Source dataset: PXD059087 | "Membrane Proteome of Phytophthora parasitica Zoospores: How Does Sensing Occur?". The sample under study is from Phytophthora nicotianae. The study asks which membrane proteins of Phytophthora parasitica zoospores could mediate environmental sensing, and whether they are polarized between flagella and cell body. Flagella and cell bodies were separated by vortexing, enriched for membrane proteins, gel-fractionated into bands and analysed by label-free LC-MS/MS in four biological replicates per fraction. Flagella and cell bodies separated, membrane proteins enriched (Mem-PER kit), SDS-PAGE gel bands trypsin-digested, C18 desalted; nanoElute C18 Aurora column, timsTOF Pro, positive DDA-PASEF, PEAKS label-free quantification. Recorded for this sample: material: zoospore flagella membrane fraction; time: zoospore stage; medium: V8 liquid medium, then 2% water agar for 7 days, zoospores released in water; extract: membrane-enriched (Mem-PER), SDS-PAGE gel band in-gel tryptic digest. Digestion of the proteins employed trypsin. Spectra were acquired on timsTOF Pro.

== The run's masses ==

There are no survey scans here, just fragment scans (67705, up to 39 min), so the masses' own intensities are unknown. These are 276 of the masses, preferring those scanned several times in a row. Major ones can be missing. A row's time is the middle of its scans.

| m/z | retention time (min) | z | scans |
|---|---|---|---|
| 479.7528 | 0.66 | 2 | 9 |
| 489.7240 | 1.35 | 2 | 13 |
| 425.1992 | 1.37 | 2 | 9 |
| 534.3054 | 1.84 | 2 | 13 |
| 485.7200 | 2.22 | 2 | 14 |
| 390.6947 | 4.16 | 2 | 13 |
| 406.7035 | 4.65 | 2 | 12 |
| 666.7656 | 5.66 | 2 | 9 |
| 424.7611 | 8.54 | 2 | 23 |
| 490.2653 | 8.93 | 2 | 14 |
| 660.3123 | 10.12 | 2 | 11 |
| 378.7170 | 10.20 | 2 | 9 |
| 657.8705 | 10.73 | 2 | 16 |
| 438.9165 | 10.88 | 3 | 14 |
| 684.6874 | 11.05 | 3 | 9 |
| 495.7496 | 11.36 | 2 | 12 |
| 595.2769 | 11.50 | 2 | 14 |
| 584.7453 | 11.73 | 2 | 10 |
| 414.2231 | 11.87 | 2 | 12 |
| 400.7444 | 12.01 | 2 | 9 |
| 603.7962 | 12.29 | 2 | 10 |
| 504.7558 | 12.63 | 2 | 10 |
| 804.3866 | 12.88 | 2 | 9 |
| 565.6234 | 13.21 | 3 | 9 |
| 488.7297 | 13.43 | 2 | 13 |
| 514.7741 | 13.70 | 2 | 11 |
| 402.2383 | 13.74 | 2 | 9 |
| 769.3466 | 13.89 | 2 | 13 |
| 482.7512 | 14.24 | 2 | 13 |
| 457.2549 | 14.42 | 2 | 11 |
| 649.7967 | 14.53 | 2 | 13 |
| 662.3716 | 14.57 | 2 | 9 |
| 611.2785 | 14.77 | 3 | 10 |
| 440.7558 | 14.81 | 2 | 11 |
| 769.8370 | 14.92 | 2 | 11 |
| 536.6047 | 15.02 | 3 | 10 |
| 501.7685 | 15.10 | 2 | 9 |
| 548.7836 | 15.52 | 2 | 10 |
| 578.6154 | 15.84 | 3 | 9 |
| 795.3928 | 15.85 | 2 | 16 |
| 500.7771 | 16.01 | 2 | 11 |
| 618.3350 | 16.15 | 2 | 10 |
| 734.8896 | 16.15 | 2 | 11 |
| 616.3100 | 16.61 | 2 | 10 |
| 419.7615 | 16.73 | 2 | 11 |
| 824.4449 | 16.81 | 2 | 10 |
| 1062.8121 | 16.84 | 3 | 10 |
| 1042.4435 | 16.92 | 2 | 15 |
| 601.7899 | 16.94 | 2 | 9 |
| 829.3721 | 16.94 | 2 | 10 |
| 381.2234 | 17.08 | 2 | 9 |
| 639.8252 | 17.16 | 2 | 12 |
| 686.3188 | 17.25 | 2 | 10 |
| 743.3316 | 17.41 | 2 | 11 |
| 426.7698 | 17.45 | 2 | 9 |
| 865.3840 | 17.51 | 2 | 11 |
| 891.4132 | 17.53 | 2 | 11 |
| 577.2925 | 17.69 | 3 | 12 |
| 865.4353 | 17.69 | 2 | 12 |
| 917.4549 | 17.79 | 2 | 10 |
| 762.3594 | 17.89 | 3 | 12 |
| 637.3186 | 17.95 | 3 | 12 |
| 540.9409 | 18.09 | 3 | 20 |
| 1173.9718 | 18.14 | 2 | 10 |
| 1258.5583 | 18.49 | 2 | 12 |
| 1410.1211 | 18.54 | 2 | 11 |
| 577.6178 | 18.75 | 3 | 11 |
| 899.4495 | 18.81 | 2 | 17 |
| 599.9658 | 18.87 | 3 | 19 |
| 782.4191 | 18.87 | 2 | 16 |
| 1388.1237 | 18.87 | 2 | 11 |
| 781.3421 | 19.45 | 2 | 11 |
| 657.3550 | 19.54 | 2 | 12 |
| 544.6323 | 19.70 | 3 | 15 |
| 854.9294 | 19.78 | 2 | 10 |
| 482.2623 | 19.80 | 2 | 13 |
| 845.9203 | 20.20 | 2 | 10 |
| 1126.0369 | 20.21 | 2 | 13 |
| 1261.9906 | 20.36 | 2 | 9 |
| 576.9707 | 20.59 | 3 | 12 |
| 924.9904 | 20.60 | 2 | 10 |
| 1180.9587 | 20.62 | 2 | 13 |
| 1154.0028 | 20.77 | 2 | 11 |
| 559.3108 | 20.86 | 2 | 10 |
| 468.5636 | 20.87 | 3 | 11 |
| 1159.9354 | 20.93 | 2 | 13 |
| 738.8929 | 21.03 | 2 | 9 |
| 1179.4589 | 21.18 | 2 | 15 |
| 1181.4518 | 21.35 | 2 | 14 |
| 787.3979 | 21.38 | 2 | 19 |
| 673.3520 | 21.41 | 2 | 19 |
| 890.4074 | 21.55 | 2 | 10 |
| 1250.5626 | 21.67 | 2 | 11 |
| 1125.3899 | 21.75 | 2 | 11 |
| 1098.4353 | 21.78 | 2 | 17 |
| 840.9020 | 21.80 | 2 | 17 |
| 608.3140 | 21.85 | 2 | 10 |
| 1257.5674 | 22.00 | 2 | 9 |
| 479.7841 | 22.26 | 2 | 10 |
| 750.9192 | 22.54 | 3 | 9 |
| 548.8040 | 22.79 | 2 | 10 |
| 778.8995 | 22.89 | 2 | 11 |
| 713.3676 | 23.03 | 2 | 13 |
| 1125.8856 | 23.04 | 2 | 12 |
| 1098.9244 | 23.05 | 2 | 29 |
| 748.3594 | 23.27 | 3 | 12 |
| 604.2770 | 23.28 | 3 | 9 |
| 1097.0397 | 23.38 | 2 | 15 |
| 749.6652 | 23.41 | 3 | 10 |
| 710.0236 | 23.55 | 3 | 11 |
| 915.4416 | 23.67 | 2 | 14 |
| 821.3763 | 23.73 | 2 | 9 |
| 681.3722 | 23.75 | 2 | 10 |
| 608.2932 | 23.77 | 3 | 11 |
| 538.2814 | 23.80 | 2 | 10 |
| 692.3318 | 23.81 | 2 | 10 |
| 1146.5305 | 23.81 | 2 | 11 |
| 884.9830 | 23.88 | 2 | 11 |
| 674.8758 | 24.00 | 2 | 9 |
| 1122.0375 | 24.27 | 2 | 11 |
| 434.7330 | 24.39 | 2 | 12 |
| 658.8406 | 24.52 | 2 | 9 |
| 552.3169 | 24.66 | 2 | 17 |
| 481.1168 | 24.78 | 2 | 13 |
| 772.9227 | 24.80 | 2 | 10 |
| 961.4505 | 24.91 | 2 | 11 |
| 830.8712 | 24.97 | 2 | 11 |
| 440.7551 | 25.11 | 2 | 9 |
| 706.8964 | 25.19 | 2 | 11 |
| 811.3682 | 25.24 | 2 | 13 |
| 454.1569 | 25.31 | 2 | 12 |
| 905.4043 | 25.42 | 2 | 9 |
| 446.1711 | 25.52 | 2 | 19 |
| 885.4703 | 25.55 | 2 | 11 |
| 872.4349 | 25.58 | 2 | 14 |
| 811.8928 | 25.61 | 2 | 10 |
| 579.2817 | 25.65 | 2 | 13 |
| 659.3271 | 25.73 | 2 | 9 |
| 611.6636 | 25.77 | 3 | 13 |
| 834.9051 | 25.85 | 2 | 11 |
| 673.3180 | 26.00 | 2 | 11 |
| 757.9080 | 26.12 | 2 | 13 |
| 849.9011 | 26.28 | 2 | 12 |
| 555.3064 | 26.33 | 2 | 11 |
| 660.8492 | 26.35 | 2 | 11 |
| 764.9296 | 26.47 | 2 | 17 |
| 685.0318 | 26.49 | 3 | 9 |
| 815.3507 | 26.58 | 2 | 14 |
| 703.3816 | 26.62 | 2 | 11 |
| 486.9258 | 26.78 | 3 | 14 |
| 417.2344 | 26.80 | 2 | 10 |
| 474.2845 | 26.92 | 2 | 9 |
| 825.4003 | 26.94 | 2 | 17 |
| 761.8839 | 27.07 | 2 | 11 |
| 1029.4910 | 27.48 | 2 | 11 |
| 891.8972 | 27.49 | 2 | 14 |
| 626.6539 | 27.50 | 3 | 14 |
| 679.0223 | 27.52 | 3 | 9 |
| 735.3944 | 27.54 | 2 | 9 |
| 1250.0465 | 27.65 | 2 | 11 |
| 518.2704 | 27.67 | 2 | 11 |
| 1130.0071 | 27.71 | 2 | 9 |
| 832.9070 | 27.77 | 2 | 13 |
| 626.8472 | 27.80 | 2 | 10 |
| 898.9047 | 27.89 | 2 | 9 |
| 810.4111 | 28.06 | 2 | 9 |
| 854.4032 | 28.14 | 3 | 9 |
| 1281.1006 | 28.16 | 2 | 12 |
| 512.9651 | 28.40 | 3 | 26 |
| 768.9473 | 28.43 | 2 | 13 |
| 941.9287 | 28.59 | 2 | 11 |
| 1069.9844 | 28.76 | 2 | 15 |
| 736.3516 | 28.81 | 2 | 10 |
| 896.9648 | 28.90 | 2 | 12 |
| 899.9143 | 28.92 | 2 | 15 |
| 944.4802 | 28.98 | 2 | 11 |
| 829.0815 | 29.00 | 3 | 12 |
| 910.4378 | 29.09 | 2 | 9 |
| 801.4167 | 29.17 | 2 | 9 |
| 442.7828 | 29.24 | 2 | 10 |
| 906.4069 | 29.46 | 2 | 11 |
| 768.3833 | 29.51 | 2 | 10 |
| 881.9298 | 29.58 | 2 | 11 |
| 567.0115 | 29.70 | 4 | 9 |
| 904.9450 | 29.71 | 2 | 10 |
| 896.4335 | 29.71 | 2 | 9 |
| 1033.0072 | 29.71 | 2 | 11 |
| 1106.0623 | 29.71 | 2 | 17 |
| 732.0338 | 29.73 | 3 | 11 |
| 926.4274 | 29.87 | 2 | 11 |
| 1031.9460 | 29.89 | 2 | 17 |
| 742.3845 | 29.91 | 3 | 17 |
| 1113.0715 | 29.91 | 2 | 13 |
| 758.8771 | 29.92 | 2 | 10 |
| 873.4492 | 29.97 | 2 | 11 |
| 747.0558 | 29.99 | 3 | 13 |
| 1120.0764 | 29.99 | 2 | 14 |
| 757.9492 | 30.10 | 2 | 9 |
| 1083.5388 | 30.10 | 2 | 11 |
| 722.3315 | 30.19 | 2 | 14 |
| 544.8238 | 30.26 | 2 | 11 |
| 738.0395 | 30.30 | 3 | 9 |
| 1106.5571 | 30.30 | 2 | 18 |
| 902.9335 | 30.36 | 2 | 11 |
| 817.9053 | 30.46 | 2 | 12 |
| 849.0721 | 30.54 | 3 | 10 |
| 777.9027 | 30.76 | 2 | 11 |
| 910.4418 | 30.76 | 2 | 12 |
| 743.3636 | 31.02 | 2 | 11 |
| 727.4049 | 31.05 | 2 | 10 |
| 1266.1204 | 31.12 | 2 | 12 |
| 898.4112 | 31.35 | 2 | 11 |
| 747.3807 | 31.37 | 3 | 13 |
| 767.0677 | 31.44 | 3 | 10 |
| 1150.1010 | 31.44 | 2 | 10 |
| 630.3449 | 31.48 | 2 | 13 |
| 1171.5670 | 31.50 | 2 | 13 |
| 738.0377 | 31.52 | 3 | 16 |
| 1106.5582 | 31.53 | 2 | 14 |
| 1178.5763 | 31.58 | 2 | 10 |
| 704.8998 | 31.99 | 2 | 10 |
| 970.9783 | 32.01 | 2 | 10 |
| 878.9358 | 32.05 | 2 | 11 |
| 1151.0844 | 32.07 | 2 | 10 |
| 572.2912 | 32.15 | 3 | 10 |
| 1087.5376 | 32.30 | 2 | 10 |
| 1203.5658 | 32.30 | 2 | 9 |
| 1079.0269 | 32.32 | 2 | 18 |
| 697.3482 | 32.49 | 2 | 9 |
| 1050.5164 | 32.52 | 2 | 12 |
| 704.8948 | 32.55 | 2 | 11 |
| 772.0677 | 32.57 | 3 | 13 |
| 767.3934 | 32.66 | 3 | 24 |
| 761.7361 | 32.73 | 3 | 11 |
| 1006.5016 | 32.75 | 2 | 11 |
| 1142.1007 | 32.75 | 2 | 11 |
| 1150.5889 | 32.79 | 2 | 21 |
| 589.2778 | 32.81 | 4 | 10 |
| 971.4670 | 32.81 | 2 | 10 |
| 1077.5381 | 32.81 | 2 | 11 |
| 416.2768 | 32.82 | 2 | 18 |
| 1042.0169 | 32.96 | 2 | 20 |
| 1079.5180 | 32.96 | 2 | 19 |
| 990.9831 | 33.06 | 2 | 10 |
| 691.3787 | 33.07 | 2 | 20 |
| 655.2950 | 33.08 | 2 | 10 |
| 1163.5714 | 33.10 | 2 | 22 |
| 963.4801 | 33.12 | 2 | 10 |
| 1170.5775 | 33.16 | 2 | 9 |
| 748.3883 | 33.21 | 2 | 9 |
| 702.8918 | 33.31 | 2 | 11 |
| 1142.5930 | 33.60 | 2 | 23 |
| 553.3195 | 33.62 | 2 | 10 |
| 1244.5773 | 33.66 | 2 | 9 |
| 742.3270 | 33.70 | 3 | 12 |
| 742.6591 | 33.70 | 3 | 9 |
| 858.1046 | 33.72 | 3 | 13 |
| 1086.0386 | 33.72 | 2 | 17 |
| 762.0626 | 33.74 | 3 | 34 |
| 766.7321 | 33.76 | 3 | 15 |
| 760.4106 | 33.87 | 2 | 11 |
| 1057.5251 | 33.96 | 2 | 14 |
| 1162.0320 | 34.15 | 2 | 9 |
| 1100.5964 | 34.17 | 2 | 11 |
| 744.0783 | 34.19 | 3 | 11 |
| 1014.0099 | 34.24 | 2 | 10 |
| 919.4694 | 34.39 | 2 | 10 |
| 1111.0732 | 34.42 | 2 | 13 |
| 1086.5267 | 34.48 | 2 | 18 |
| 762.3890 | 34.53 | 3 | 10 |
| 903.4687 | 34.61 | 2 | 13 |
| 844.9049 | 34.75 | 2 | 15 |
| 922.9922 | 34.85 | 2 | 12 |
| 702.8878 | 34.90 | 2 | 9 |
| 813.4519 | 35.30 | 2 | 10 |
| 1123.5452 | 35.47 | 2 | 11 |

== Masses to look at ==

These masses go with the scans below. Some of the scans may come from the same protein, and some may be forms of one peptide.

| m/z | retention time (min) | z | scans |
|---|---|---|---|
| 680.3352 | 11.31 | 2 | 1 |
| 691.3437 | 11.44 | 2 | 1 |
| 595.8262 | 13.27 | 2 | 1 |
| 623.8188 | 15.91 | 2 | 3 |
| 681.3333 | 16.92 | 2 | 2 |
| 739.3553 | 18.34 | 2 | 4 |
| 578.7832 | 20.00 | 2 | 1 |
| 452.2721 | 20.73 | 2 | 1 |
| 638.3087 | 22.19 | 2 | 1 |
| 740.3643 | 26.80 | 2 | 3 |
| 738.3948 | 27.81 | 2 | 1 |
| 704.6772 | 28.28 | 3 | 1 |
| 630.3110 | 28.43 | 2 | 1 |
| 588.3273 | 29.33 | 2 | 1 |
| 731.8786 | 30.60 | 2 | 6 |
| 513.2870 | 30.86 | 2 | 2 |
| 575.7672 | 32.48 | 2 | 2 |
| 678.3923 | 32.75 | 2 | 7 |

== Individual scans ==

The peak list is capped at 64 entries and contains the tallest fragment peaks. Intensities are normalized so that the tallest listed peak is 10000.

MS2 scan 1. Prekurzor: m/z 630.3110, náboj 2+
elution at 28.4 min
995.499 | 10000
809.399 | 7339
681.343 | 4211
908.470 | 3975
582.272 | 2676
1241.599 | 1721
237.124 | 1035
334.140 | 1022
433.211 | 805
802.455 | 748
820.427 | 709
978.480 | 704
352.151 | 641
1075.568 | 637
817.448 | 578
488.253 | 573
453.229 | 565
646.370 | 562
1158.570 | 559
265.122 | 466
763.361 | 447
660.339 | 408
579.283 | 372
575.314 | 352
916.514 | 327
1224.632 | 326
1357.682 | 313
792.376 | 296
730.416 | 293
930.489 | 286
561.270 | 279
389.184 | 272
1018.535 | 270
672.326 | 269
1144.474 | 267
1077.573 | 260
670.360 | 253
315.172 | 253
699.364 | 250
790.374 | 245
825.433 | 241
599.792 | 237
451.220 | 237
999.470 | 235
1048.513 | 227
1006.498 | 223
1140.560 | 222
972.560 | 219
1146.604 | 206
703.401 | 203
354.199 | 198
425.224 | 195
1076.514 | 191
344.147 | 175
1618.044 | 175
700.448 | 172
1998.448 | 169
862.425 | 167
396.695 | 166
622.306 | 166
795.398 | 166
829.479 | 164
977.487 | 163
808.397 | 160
Peak annotations: [(237.124, "a2"), (265.122, "b2"), (334.140, "b3-18"), (352.151, "b3"), (396.695, "y6-17^2"), (433.211, "b4-18"), (451.220, "b4"), (453.229, "y3"), (561.270, "b5-18"), (579.283, "b5"), (582.272, "y4"), (660.339, "b6-18"), (681.343, "y5"), (792.376, "y6-17"), (809.399, "y6"), (908.470, "y7"), (977.487, "y8-18"), (978.480, "y8-17"), (995.499, "y8"), (1140.560, "y9-18"), (1158.570, "y9")]
Top candidate: TYSVQVEMFR (prob. 0.99)

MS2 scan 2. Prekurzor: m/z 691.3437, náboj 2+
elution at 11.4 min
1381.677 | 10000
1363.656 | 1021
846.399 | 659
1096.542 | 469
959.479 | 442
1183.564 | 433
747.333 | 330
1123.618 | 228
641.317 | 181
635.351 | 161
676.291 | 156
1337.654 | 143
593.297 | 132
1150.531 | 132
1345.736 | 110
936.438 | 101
Peak annotations: [(635.351, "b6"), (676.291, "y6"), (747.333, "y7"), (846.399, "y8"), (936.438, "b9"), (959.479, "y9"), (1096.542, "y10"), (1150.531, "b11"), (1183.564, "y11"), (1381.677, "parent")]
Top candidate: TPSHLVADDVDGR (prob. 0.99)

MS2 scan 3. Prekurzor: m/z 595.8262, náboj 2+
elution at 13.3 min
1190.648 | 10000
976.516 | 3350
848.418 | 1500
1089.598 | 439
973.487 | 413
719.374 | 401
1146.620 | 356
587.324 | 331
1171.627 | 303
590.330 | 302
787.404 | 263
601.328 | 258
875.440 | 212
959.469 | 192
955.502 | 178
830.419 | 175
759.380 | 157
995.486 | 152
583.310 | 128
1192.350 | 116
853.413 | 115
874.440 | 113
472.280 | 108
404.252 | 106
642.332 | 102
Peak annotations: [(404.252, "y4"), (472.280, "b4"), (583.310, "b5-18"), (590.330, "y5"), (601.328, "b5"), (719.374, "y6"), (787.404, "b6"), (830.419, "y7-18"), (848.418, "y7"), (874.440, "b7"), (955.502, "b8-18"), (959.469, "y8-17"), (973.487, "b8"), (976.516, "y8"), (1089.598, "y9"), (1190.648, "parent")]
Top candidate: TLKEEWSVAK (prob. 0.99)

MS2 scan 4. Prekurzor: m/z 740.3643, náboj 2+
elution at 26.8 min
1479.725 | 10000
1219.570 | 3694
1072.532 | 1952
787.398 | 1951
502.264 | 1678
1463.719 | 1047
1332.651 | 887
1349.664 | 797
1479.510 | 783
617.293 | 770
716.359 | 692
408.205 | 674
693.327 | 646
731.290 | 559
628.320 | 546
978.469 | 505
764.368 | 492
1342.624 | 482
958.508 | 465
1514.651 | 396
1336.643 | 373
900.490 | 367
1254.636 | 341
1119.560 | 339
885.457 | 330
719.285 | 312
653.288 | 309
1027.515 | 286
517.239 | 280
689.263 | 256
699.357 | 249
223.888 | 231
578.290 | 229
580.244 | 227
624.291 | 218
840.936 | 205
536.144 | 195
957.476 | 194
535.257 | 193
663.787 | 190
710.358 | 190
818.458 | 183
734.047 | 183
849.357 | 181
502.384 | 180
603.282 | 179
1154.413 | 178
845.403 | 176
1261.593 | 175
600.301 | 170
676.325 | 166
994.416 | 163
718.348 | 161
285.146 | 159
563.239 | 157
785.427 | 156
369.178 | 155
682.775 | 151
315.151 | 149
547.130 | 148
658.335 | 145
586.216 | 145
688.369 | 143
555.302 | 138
Peak annotations: [(502.264, "y4"), (580.244, "b5"), (617.293, "y5"), (693.327, "b6"), (716.359, "y6"), (764.368, "b7"), (787.398, "y7"), (900.490, "y8"), (978.469, "b9"), (1072.532, "y10"), (1219.570, "y11"), (1332.651, "y12"), (1479.725, "parent")]
Top candidate: FIM(+15.99)N(+0.98)GIAVDPTER (prob. 0.95)

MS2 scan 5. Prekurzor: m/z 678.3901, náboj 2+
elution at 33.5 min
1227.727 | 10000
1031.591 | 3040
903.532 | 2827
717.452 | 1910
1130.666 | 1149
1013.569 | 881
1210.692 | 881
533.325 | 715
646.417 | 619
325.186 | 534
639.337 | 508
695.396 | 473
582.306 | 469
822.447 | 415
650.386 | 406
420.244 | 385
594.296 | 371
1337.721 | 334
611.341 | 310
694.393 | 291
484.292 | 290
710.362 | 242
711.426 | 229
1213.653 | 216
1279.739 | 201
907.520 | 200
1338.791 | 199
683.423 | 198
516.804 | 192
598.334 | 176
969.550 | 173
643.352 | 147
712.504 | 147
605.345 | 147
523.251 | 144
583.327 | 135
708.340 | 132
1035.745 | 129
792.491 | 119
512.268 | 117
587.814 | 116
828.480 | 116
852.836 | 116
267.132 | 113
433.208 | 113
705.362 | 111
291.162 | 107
Peak annotations: [(325.186, "b4"), (420.244, "y4"), (484.292, "WALL internal"), (533.325, "y5"), (582.306, "PVQWA internal"), (605.345, "y11-18^2"), (639.337, "b6"), (646.417, "y6"), (710.362, "b7"), (717.452, "y7"), (903.532, "y8"), (1013.569, "y9-18"), (1031.591, "y9"), (1130.666, "y10"), (1210.692, "y11-17"), (1227.727, "y11")]
Top candidate: GAPVQWALLVSSK (prob. 0.99)

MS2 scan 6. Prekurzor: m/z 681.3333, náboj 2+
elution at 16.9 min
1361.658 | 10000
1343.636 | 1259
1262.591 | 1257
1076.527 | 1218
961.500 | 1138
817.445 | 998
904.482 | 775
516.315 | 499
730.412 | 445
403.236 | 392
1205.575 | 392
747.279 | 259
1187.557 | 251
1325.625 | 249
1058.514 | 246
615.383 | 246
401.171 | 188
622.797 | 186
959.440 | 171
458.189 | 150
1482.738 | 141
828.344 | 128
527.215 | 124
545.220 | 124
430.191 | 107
Peak annotations: [(401.171, "b4"), (403.236, "y3"), (458.189, "b5"), (516.315, "y4"), (527.215, "b6-18"), (545.220, "b6"), (615.383, "y5"), (622.797, "y12-18^2"), (730.412, "y6"), (747.279, "b8"), (817.445, "y7"), (828.344, "b9-18"), (904.482, "y8"), (959.440, "b10"), (961.500, "y9"), (1058.514, "b11"), (1076.527, "y10"), (1187.557, "b12"), (1205.575, "y11"), (1262.591, "y12"), (1361.658, "parent")]
Top candidate: VGEDGSSDVLVER (prob. 0.99)

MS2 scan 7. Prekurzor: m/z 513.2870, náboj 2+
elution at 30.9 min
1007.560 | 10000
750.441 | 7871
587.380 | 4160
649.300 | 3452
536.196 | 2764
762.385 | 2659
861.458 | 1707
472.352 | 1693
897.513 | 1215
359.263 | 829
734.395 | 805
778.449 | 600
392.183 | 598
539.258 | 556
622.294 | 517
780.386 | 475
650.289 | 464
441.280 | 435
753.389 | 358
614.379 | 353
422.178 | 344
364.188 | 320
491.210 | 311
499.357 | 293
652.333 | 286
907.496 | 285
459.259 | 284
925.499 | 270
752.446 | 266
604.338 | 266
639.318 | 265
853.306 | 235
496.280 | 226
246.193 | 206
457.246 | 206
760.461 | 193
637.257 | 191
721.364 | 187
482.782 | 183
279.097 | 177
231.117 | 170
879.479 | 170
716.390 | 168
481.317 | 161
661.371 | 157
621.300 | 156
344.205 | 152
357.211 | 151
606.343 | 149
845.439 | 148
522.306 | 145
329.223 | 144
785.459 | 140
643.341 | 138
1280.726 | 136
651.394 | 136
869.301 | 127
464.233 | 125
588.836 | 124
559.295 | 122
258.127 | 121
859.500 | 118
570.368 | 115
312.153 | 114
Peak annotations: [(258.127, "b2-18"), (279.097, "YD internal"), (359.263, "y3"), (392.183, "YDI internal"), (422.178, "b3-17"), (472.352, "y4"), (587.380, "y5"), (649.300, "b5-18"), (650.289, "b5-17"), (750.441, "y6"), (762.385, "b6-18"), (780.386, "b6"), (861.458, "b7-18"), (897.513, "y7")]
Top candidate: QFYDILVK (prob. 0.99)

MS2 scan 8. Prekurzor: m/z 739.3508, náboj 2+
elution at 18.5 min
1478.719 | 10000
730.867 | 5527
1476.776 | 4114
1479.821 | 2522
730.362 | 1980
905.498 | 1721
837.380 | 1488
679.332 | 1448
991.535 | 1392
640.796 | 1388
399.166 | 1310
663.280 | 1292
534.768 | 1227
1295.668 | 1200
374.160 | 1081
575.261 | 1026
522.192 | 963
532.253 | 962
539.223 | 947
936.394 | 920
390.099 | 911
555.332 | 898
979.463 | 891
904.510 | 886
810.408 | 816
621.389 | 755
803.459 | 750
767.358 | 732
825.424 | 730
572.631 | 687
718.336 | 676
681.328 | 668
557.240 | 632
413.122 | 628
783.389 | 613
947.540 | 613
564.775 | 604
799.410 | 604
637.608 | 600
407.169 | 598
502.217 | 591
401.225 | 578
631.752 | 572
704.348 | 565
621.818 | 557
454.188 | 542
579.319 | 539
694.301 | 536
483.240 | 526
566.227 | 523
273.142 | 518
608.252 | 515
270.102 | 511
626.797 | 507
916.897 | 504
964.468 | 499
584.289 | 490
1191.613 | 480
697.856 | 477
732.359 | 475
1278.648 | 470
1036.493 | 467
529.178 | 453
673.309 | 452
Peak annotations: [(407.169, "b4-18"), (522.192, "b5-17"), (539.223, "b5"), (584.289, "y4"), (825.424, "y6"), (1036.493, "y8-17")]
Top candidate: (-17.03)-QAQNNNIQYM(+15.99)VR (prob. 0.90)

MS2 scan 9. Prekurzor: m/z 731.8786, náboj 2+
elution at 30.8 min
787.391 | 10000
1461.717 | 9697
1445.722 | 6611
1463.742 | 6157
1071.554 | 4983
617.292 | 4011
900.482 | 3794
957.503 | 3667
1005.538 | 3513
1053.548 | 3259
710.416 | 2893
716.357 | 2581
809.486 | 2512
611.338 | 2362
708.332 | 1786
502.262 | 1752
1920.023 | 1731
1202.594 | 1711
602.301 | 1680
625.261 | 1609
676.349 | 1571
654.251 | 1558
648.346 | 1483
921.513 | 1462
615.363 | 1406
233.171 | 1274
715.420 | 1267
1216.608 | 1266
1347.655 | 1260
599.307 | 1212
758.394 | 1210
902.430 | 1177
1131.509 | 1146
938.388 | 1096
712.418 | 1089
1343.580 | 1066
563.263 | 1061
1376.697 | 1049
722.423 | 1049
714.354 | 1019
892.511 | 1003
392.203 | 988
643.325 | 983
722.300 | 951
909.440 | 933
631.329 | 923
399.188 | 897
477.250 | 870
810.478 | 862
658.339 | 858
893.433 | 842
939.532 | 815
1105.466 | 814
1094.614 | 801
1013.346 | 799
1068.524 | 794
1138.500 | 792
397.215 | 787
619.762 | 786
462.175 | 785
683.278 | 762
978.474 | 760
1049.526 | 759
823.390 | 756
Relative to scan 4, this peptide measures about 16.97 Da lighter. The peaks in common include scan 4's y4, y5, y6, y7 and y8. Moved by the same mass: scan 4's b5 to 563.263, b6 to 676.349, y11 to 1202.594.
Peak annotations: [(392.203, "b3"), (502.262, "y4"), (563.263, "b5"), (617.292, "y5"), (658.339, "y12^2"), (676.349, "b6"), (716.357, "y6"), (787.391, "y7"), (900.482, "y8"), (957.503, "y9"), (1053.548, "y10-18"), (1071.554, "y10"), (1202.594, "y11")]
Top candidate: FIMNGIAVDPTER (prob. 0.99)

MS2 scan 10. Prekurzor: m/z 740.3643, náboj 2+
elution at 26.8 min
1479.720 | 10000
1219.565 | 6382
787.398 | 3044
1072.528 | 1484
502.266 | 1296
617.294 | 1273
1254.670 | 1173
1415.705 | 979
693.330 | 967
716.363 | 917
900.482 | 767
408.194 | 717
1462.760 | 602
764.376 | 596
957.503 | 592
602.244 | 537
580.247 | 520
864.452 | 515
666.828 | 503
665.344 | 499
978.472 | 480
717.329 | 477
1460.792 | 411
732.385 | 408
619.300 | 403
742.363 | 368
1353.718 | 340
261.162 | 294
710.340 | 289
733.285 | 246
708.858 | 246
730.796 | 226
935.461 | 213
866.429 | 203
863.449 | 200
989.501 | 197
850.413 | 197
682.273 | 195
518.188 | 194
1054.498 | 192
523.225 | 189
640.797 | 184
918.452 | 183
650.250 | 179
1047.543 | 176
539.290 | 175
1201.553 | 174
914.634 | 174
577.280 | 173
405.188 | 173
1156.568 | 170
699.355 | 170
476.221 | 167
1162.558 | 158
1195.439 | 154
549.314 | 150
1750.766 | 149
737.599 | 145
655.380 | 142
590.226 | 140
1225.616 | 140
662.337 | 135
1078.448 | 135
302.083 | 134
Same precursor as scan 4 and at about the same time. Recurring here: that scan's b9, y4, y5, y6, y7, y8, y10 and y11.
Peak annotations: [(261.162, "b2"), (408.194, "b3"), (502.266, "y4"), (523.225, "b4"), (580.247, "b5"), (617.294, "y5"), (666.828, "y12^2"), (693.330, "b6"), (716.363, "y6"), (764.376, "b7"), (787.398, "y7"), (863.449, "b8"), (900.482, "y8"), (957.503, "y9"), (978.472, "b9"), (1072.528, "y10"), (1201.553, "y11-18"), (1219.565, "y11"), (1479.720, "parent")]
Top candidate: FIM(+15.99)N(+0.98)GIAVDPTER (prob. 0.99)

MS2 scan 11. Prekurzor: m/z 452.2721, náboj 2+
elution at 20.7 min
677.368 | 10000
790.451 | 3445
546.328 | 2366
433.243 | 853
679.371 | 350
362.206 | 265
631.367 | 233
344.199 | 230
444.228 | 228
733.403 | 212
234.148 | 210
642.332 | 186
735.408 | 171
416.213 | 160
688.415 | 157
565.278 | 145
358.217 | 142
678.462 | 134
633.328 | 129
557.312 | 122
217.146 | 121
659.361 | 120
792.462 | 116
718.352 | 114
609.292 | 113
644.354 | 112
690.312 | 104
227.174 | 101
Peak annotations: [(227.174, "b2"), (234.148, "y2"), (344.199, "y3-18"), (358.217, "b3"), (362.206, "y3"), (416.213, "y4-17"), (433.243, "y4"), (444.228, "MLAQ internal"), (546.328, "y5"), (659.361, "y6-18"), (677.368, "y6"), (790.451, "y7")]
Top candidate: LLMLAQSK (prob. 0.99)

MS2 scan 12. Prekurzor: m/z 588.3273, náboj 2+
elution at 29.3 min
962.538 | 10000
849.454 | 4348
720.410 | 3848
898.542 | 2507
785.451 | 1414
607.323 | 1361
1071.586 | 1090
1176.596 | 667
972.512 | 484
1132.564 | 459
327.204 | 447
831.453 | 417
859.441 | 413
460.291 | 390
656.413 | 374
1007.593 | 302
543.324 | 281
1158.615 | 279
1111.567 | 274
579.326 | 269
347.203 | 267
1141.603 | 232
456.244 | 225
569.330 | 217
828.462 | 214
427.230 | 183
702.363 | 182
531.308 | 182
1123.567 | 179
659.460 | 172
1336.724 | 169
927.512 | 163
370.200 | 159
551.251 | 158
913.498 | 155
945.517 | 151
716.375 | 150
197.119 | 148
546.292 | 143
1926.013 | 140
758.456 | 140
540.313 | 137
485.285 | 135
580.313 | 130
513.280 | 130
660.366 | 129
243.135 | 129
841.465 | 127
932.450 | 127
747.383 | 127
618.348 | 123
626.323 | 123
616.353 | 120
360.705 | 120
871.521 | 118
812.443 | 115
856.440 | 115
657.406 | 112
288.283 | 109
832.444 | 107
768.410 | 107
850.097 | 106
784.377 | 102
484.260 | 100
Peak annotations: [(243.135, "LE internal"), (327.204, "b3"), (347.203, "y3"), (360.705, "y6^2"), (456.244, "b4"), (460.291, "y4"), (531.308, "y9^2"), (543.324, "y5-64"), (569.330, "b5"), (579.326, "parent-18^2"), (607.323, "y5"), (656.413, "y6-64"), (716.375, "b6"), (720.410, "y6"), (785.451, "y7-64"), (831.453, "y7-18"), (849.454, "y7"), (898.542, "y8-64"), (945.517, "y8-17"), (962.538, "y8")]
Top candidate: NVLELM(+15.99)LATR (prob. 0.99)

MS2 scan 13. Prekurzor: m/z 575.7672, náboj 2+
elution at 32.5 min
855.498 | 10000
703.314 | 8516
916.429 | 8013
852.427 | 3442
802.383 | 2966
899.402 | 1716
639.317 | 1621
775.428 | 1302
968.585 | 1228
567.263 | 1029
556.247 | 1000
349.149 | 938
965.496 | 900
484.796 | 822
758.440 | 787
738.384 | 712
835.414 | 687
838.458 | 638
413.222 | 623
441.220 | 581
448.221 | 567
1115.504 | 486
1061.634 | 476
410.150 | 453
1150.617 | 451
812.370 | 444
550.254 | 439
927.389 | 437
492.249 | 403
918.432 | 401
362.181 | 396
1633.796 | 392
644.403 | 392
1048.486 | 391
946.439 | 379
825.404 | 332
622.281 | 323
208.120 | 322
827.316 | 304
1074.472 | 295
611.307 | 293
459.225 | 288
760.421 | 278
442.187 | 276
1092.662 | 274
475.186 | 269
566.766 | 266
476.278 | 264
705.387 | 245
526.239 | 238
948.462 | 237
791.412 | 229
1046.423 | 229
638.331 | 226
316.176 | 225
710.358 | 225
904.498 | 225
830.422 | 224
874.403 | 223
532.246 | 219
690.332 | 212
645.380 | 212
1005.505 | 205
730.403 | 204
Peak annotations: [(349.149, "b3"), (441.220, "y3"), (448.221, "b4"), (492.249, "y4-64"), (532.246, "y8^2"), (556.247, "y4"), (566.766, "parent-18^2"), (567.263, "parent-17^2"), (639.317, "y5-64"), (703.314, "y5"), (738.384, "y6-64"), (802.383, "y6"), (852.427, "y7-64"), (899.402, "y7-17"), (916.429, "y7")]
Top candidate: SFNVFDFM(+15.99)K (prob. 0.99)

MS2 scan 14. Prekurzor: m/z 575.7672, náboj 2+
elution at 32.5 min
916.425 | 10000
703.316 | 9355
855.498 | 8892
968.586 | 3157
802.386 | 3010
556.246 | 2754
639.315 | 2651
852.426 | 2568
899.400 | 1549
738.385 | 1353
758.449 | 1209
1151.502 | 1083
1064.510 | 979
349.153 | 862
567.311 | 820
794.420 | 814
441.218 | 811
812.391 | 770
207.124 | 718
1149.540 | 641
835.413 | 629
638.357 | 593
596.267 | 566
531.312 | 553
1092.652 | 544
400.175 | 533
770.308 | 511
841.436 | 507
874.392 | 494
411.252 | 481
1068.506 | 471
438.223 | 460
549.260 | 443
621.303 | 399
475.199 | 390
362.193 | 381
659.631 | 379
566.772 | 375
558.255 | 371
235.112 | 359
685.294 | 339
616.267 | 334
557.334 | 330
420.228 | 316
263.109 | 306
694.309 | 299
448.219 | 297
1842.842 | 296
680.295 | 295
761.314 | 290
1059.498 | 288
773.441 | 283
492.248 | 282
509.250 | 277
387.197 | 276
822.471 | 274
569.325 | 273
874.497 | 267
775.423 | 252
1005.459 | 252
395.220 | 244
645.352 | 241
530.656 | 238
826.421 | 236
The same precursor as scan 13 and at about the same time. Shared peaks include that scan's b3, b4, y3, y4, y5, y6 and y7.
Peak annotations: [(235.112, "b2"), (349.153, "b3"), (420.228, "a4"), (441.218, "y3"), (448.219, "b4"), (492.248, "y4-64"), (556.246, "y4"), (639.315, "y5-64"), (703.316, "y5"), (738.385, "y6-64"), (802.386, "y6"), (852.426, "y7-64"), (899.400, "y7-17"), (916.425, "y7")]
Top candidate: SFNVFDFM(+15.99)K (prob. 0.99)

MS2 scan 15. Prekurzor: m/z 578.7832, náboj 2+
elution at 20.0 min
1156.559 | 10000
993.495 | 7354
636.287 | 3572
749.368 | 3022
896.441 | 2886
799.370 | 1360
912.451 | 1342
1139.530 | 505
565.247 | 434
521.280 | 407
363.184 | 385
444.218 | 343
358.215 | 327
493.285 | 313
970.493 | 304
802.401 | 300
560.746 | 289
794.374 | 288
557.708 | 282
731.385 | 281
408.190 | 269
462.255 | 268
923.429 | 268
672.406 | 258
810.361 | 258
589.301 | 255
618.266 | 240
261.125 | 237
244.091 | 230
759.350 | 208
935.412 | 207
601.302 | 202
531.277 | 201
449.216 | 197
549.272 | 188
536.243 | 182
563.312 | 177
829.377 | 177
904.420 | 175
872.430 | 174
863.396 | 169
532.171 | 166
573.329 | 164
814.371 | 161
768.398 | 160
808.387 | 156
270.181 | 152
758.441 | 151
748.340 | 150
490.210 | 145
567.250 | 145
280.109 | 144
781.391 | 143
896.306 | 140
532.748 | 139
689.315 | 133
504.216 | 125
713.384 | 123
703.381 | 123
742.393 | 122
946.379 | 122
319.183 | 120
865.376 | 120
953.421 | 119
Peak annotations: [(261.125, "b2"), (358.215, "PFI internal"), (363.184, "y3"), (408.190, "b3"), (493.285, "a4"), (521.280, "b4"), (565.247, "y5"), (618.266, "y6-18"), (636.287, "y6"), (749.368, "y7"), (794.374, "b7"), (863.396, "b8-18"), (896.441, "y8"), (993.495, "y9"), (1156.559, "parent")]
Top candidate: YPFIASDSEK (prob. 0.99)

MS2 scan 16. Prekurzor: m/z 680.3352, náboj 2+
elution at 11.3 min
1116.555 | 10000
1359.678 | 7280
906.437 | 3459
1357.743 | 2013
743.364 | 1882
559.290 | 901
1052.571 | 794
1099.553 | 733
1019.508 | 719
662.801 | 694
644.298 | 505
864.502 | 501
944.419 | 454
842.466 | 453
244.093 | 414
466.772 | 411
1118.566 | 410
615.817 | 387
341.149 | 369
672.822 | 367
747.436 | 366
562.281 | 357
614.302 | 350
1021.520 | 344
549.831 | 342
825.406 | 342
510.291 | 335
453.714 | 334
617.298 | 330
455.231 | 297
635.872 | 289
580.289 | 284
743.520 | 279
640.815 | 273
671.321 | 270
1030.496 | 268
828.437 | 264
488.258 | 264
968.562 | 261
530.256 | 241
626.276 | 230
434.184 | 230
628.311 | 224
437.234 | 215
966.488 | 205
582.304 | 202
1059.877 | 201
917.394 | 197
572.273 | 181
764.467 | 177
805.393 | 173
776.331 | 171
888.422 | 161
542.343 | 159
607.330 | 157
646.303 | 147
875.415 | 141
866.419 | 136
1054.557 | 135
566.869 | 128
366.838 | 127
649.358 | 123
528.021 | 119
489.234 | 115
Peak annotations: [(244.093, "b2"), (341.149, "b3"), (453.714, "y7^2"), (530.256, "y4"), (614.302, "y10-17^2"), (617.298, "b5"), (644.298, "y5"), (671.321, "parent-18^2"), (743.364, "y6"), (906.437, "y7"), (1019.508, "y8"), (1052.571, "y9-64"), (1099.553, "y9-17"), (1116.555, "y9")]
Top candidate: DQPLYVNM(+15.99)AHR (prob. 0.99)

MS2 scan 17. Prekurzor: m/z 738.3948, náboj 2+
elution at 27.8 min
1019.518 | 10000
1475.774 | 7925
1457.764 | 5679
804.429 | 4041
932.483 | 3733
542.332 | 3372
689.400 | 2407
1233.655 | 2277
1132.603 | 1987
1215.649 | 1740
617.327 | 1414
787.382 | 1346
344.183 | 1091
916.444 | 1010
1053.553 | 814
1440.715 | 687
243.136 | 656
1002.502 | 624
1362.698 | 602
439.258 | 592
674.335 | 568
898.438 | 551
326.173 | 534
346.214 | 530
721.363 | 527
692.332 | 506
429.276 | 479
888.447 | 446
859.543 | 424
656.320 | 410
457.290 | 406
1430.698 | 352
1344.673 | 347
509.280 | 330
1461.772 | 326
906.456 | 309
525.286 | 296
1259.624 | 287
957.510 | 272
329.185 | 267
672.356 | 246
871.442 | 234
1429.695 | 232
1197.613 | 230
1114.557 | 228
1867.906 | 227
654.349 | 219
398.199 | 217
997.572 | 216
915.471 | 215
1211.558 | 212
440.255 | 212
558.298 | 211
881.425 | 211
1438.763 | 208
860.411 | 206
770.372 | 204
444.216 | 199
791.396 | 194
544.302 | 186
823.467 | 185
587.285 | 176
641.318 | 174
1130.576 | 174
Peak annotations: [(243.136, "b2"), (326.173, "b3-18"), (329.185, "y3-17"), (344.183, "b3"), (346.214, "y3"), (439.258, "b4-18"), (542.332, "y5"), (544.302, "b5"), (558.298, "y10-17^2"), (617.327, "y11^2"), (654.349, "b6-18"), (672.356, "b6"), (689.400, "y6"), (770.372, "b7-17"), (787.382, "b7"), (804.429, "y7"), (915.471, "y8-17"), (916.444, "b8-18"), (932.483, "y8"), (1002.502, "y9-17"), (1019.518, "y9"), (1130.576, "b10"), (1132.603, "y10"), (1215.649, "y11-18"), (1233.655, "y11"), (1344.673, "y12-18"), (1362.698, "y12"), (1475.774, "parent")]
Top candidate: LETLSQDFPVQAK (prob. 0.99)

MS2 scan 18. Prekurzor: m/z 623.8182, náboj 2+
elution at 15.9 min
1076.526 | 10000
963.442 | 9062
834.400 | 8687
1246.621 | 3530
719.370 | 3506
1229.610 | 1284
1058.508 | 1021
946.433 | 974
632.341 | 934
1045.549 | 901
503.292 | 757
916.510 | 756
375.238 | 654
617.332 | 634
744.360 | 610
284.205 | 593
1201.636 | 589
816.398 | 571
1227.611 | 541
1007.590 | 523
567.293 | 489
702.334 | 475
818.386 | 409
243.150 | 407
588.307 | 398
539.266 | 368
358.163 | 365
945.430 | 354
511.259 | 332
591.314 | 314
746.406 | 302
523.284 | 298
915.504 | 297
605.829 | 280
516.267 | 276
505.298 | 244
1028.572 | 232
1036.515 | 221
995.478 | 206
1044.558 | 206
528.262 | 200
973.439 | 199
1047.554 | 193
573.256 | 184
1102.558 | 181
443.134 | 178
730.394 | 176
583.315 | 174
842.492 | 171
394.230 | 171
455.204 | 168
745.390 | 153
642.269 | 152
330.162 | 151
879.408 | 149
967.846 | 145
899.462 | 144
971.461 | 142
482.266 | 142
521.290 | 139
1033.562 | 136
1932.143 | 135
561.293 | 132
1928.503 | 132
Peak annotations: [(358.163, "LED internal"), (375.238, "y3"), (503.292, "y4"), (528.262, "b5"), (588.307, "y10^2"), (632.341, "y5"), (702.334, "y6-17"), (719.370, "y6"), (816.398, "y7-18"), (834.400, "y7"), (945.430, "y8-18"), (963.442, "y8"), (1058.508, "y9-18"), (1076.526, "y9")]
Top candidate: AVLEDSEQSLR (prob. 0.99)

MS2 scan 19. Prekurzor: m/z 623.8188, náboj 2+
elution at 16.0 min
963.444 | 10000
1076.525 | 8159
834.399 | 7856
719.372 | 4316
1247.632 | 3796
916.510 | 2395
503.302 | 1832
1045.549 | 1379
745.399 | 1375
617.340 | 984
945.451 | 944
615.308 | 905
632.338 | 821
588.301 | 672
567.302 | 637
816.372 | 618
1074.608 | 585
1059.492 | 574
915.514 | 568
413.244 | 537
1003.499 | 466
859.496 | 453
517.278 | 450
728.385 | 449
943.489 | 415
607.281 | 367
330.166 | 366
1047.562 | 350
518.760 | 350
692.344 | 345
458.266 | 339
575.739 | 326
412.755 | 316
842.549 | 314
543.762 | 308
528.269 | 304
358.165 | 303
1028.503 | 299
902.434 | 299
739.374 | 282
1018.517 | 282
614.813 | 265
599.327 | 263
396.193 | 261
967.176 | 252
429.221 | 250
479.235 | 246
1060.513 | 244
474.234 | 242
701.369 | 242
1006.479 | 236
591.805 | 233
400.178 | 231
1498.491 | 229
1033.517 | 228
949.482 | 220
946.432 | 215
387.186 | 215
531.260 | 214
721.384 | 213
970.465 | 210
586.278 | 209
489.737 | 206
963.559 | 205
Same precursor as scan 18 and at about the same time. Recurring here: that scan's b5, y4, y5, y6, y7, y8, y9 and y10^2.
Peak annotations: [(358.165, "LED internal"), (413.244, "b4"), (503.302, "y4"), (528.269, "b5"), (588.301, "y10^2"), (614.813, "parent-18^2"), (615.308, "b6"), (632.338, "y5"), (701.369, "y6-18"), (719.372, "y6"), (834.399, "y7"), (963.444, "y8"), (1059.492, "y9-17"), (1076.525, "y9")]
Top candidate: AVLEDSEQSLR (prob. 0.99)

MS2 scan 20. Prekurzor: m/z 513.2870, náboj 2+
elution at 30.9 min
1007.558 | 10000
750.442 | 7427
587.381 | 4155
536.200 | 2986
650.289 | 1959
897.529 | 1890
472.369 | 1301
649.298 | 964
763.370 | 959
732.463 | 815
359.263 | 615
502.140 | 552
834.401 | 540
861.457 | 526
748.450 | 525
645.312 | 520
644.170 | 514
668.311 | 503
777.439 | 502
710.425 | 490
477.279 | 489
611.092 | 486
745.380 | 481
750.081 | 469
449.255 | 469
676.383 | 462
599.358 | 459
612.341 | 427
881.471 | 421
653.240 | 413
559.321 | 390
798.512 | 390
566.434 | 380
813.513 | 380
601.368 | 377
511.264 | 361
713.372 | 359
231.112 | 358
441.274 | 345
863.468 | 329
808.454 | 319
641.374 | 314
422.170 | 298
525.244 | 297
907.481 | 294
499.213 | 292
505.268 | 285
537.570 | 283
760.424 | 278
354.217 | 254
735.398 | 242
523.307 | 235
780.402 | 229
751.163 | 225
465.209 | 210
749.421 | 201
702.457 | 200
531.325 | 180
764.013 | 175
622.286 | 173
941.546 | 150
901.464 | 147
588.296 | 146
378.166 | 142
The same precursor as scan 7 and at about the same time. Shared peaks include scan 7's b6, y3, y5 and y6.
Peak annotations: [(359.263, "y3"), (422.170, "b3-17"), (441.274, "DILV internal"), (449.255, "y7^2"), (505.268, "YDIL internal"), (587.381, "y5"), (649.298, "b5-18"), (650.289, "b5-17"), (750.442, "y6"), (763.370, "b6-17"), (780.402, "b6"), (861.457, "b7-18")]
Top candidate: QFYDILVK (prob. 0.95)

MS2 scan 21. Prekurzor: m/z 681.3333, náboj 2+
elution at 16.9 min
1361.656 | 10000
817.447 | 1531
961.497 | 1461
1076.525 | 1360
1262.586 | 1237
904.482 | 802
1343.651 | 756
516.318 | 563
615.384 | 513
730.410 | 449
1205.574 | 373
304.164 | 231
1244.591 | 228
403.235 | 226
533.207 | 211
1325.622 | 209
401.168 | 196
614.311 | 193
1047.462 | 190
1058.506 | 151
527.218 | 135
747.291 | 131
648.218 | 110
Same precursor as scan 6 and at about the same time. Recurring here: scan 6's y5, y6, y7, y8, y9, y10, y11 and y12.
Peak annotations: [(304.164, "y2"), (401.168, "b4"), (403.235, "y3"), (516.318, "y4"), (527.218, "b6-18"), (615.384, "y5"), (730.410, "y6"), (747.291, "b8"), (817.447, "y7"), (904.482, "y8"), (961.497, "y9"), (1058.506, "b11"), (1076.525, "y10"), (1205.574, "y11"), (1244.591, "y12-18"), (1262.586, "y12"), (1361.656, "parent")]
Top candidate: VGEDGSSDVLVER (prob. 0.99)

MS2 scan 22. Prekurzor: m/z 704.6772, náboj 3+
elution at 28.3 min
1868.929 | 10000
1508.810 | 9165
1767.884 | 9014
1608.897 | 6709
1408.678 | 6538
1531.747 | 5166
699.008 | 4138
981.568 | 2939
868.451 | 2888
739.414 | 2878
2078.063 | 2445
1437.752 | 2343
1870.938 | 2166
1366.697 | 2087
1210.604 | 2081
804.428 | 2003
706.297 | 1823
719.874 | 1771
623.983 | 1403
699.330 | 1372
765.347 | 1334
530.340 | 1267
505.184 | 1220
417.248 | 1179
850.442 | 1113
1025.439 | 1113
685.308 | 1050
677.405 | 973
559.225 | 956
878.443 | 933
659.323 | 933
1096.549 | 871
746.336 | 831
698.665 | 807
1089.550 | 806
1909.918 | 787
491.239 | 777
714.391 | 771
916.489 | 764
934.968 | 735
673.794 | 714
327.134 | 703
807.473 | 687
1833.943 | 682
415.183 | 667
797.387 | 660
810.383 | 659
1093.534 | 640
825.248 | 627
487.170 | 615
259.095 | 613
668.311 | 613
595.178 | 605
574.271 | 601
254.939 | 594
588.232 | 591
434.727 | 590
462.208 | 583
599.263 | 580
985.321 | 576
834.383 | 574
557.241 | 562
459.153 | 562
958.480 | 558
Peak annotations: [(327.134, "b3-18"), (434.727, "y7^2"), (487.170, "b4-18"), (505.184, "b4"), (698.665, "parent-18^3"), (699.008, "parent-17^3"), (739.414, "y6"), (804.428, "y15^2"), (850.442, "y7-18"), (868.451, "y7"), (934.968, "y17^2"), (1096.549, "y9"), (1210.604, "y10"), (1366.697, "y12"), (1437.752, "y13"), (1767.884, "y16"), (1868.929, "y17")]
Top candidate: DQTC(+57.02)VAAGVNDIELQVDHK (prob. 0.99)

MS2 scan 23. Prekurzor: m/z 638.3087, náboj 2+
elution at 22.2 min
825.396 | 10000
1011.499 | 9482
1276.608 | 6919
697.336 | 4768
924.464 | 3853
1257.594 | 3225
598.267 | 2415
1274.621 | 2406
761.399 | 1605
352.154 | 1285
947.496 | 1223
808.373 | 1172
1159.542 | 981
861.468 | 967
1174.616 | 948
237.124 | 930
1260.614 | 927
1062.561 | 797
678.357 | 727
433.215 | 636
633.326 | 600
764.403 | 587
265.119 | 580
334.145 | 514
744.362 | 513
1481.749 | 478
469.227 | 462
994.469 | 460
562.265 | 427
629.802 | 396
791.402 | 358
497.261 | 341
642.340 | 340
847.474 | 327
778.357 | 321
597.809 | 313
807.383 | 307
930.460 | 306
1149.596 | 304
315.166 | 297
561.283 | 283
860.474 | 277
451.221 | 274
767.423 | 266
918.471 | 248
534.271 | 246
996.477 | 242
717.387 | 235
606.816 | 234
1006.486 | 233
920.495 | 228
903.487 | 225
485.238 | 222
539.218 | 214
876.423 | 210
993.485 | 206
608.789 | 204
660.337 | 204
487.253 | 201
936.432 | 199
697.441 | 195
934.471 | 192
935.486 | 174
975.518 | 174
Against scan 1, this peptide measures about 16.00 Da heavier. Recurring here: that scan's b2, b3 and b4. Moved by the same mass: scan 1's y3 to 469.227, y4 to 598.267, y5 to 697.336, y6 to 825.396, y7 to 924.464.
Peak annotations: [(237.124, "a2"), (265.119, "b2"), (315.166, "SVQ internal"), (334.145, "b3-18"), (352.154, "b3"), (433.215, "b4-18"), (451.221, "b4"), (469.227, "y3"), (534.271, "y4-64"), (598.267, "y4"), (629.802, "parent-17^2"), (660.337, "b6-18"), (678.357, "b6"), (697.336, "y5"), (761.399, "y6-64"), (807.383, "b7"), (808.373, "y6-17"), (825.396, "y6"), (924.464, "y7"), (947.496, "y8-64"), (993.485, "y8-18"), (994.469, "y8-17"), (1011.499, "y8")]
Top candidate: TYSVQVEM(+15.99)FR (prob. 0.99)

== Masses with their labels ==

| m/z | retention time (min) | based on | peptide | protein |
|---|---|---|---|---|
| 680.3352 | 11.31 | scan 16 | DQPLYVNM(+15.99)AHR | UDP-glucose:glycoprotein glucosyltransferase (W2MIB0) |
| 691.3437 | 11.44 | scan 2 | TPSHLVADDVDGR | UDP-glucose:glycoprotein glucosyltransferase (W2MIB0) |
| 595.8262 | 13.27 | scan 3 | TLKEEWSVAK | UDP-glucose:glycoprotein glucosyltransferase (W2MIB0) |
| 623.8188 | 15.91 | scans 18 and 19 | AVLEDSEQSLR | UDP-glucose:glycoprotein glucosyltransferase (W2MIB0) |
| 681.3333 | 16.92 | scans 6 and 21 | VGEDGSSDVLVER | UDP-glucose:glycoprotein glucosyltransferase (W2MIB0) |
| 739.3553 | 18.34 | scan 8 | (-17.03)-QAQNNNIQYM(+15.99)VR | UDP-glucose:glycoprotein glucosyltransferase (W2MIB0) |
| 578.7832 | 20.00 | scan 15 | YPFIASDSEK | UDP-glucose:glycoprotein glucosyltransferase (W2MIB0) |
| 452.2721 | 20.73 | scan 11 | LLMLAQSK | UDP-glucose:glycoprotein glucosyltransferase (W2MIB0) |
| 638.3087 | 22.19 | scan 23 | TYSVQVEM(+15.99)FR | UDP-glucose:glycoprotein glucosyltransferase (W2MIB0) |
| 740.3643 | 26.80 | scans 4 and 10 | FIM(+15.99)N(+0.98)GIAVDPTER | UDP-glucose:glycoprotein glucosyltransferase (W2MIB0) |
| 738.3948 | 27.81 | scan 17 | LETLSQDFPVQAK | UDP-glucose:glycoprotein glucosyltransferase (W2MIB0) |
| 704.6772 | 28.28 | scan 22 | DQTC(+57.02)VAAGVNDIELQVDHK | UDP-glucose:glycoprotein glucosyltransferase (W2MIB0) |
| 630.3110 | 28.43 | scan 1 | TYSVQVEMFR | UDP-glucose:glycoprotein glucosyltransferase (W2MIB0) |
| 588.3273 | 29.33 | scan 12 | NVLELM(+15.99)LATR | UDP-glucose:glycoprotein glucosyltransferase (W2MIB0) |
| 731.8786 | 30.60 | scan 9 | FIMNGIAVDPTER | UDP-glucose:glycoprotein glucosyltransferase (W2MIB0) |
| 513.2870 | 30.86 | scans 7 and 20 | QFYDILVK | UDP-glucose:glycoprotein glucosyltransferase (W2MIB0) |
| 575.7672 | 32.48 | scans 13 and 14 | SFNVFDFM(+15.99)K | UDP-glucose:glycoprotein glucosyltransferase (W2MIB0) |
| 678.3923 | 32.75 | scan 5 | GAPVQWALLVSSK | UDP-glucose:glycoprotein glucosyltransferase (W2MIB0) |

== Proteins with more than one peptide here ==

- Scans 1, 2, 3, 4, 5, 6, 7, 8, 9, 10, 11, 12, 13, 14, 15, 16, 17, 18, 19, 20, 21, 22 and 23: 16 peptides of UDP-glucose:glycoprotein glucosyltransferase (L914_17161, W2MIB0). These scans cover residues 100-119, 171-199, 225-236, 319-326, 362-374, 407-438, 544-556, 591-598, 643-655, 730-740, 781-793 and 840-850 of its 1657 residues.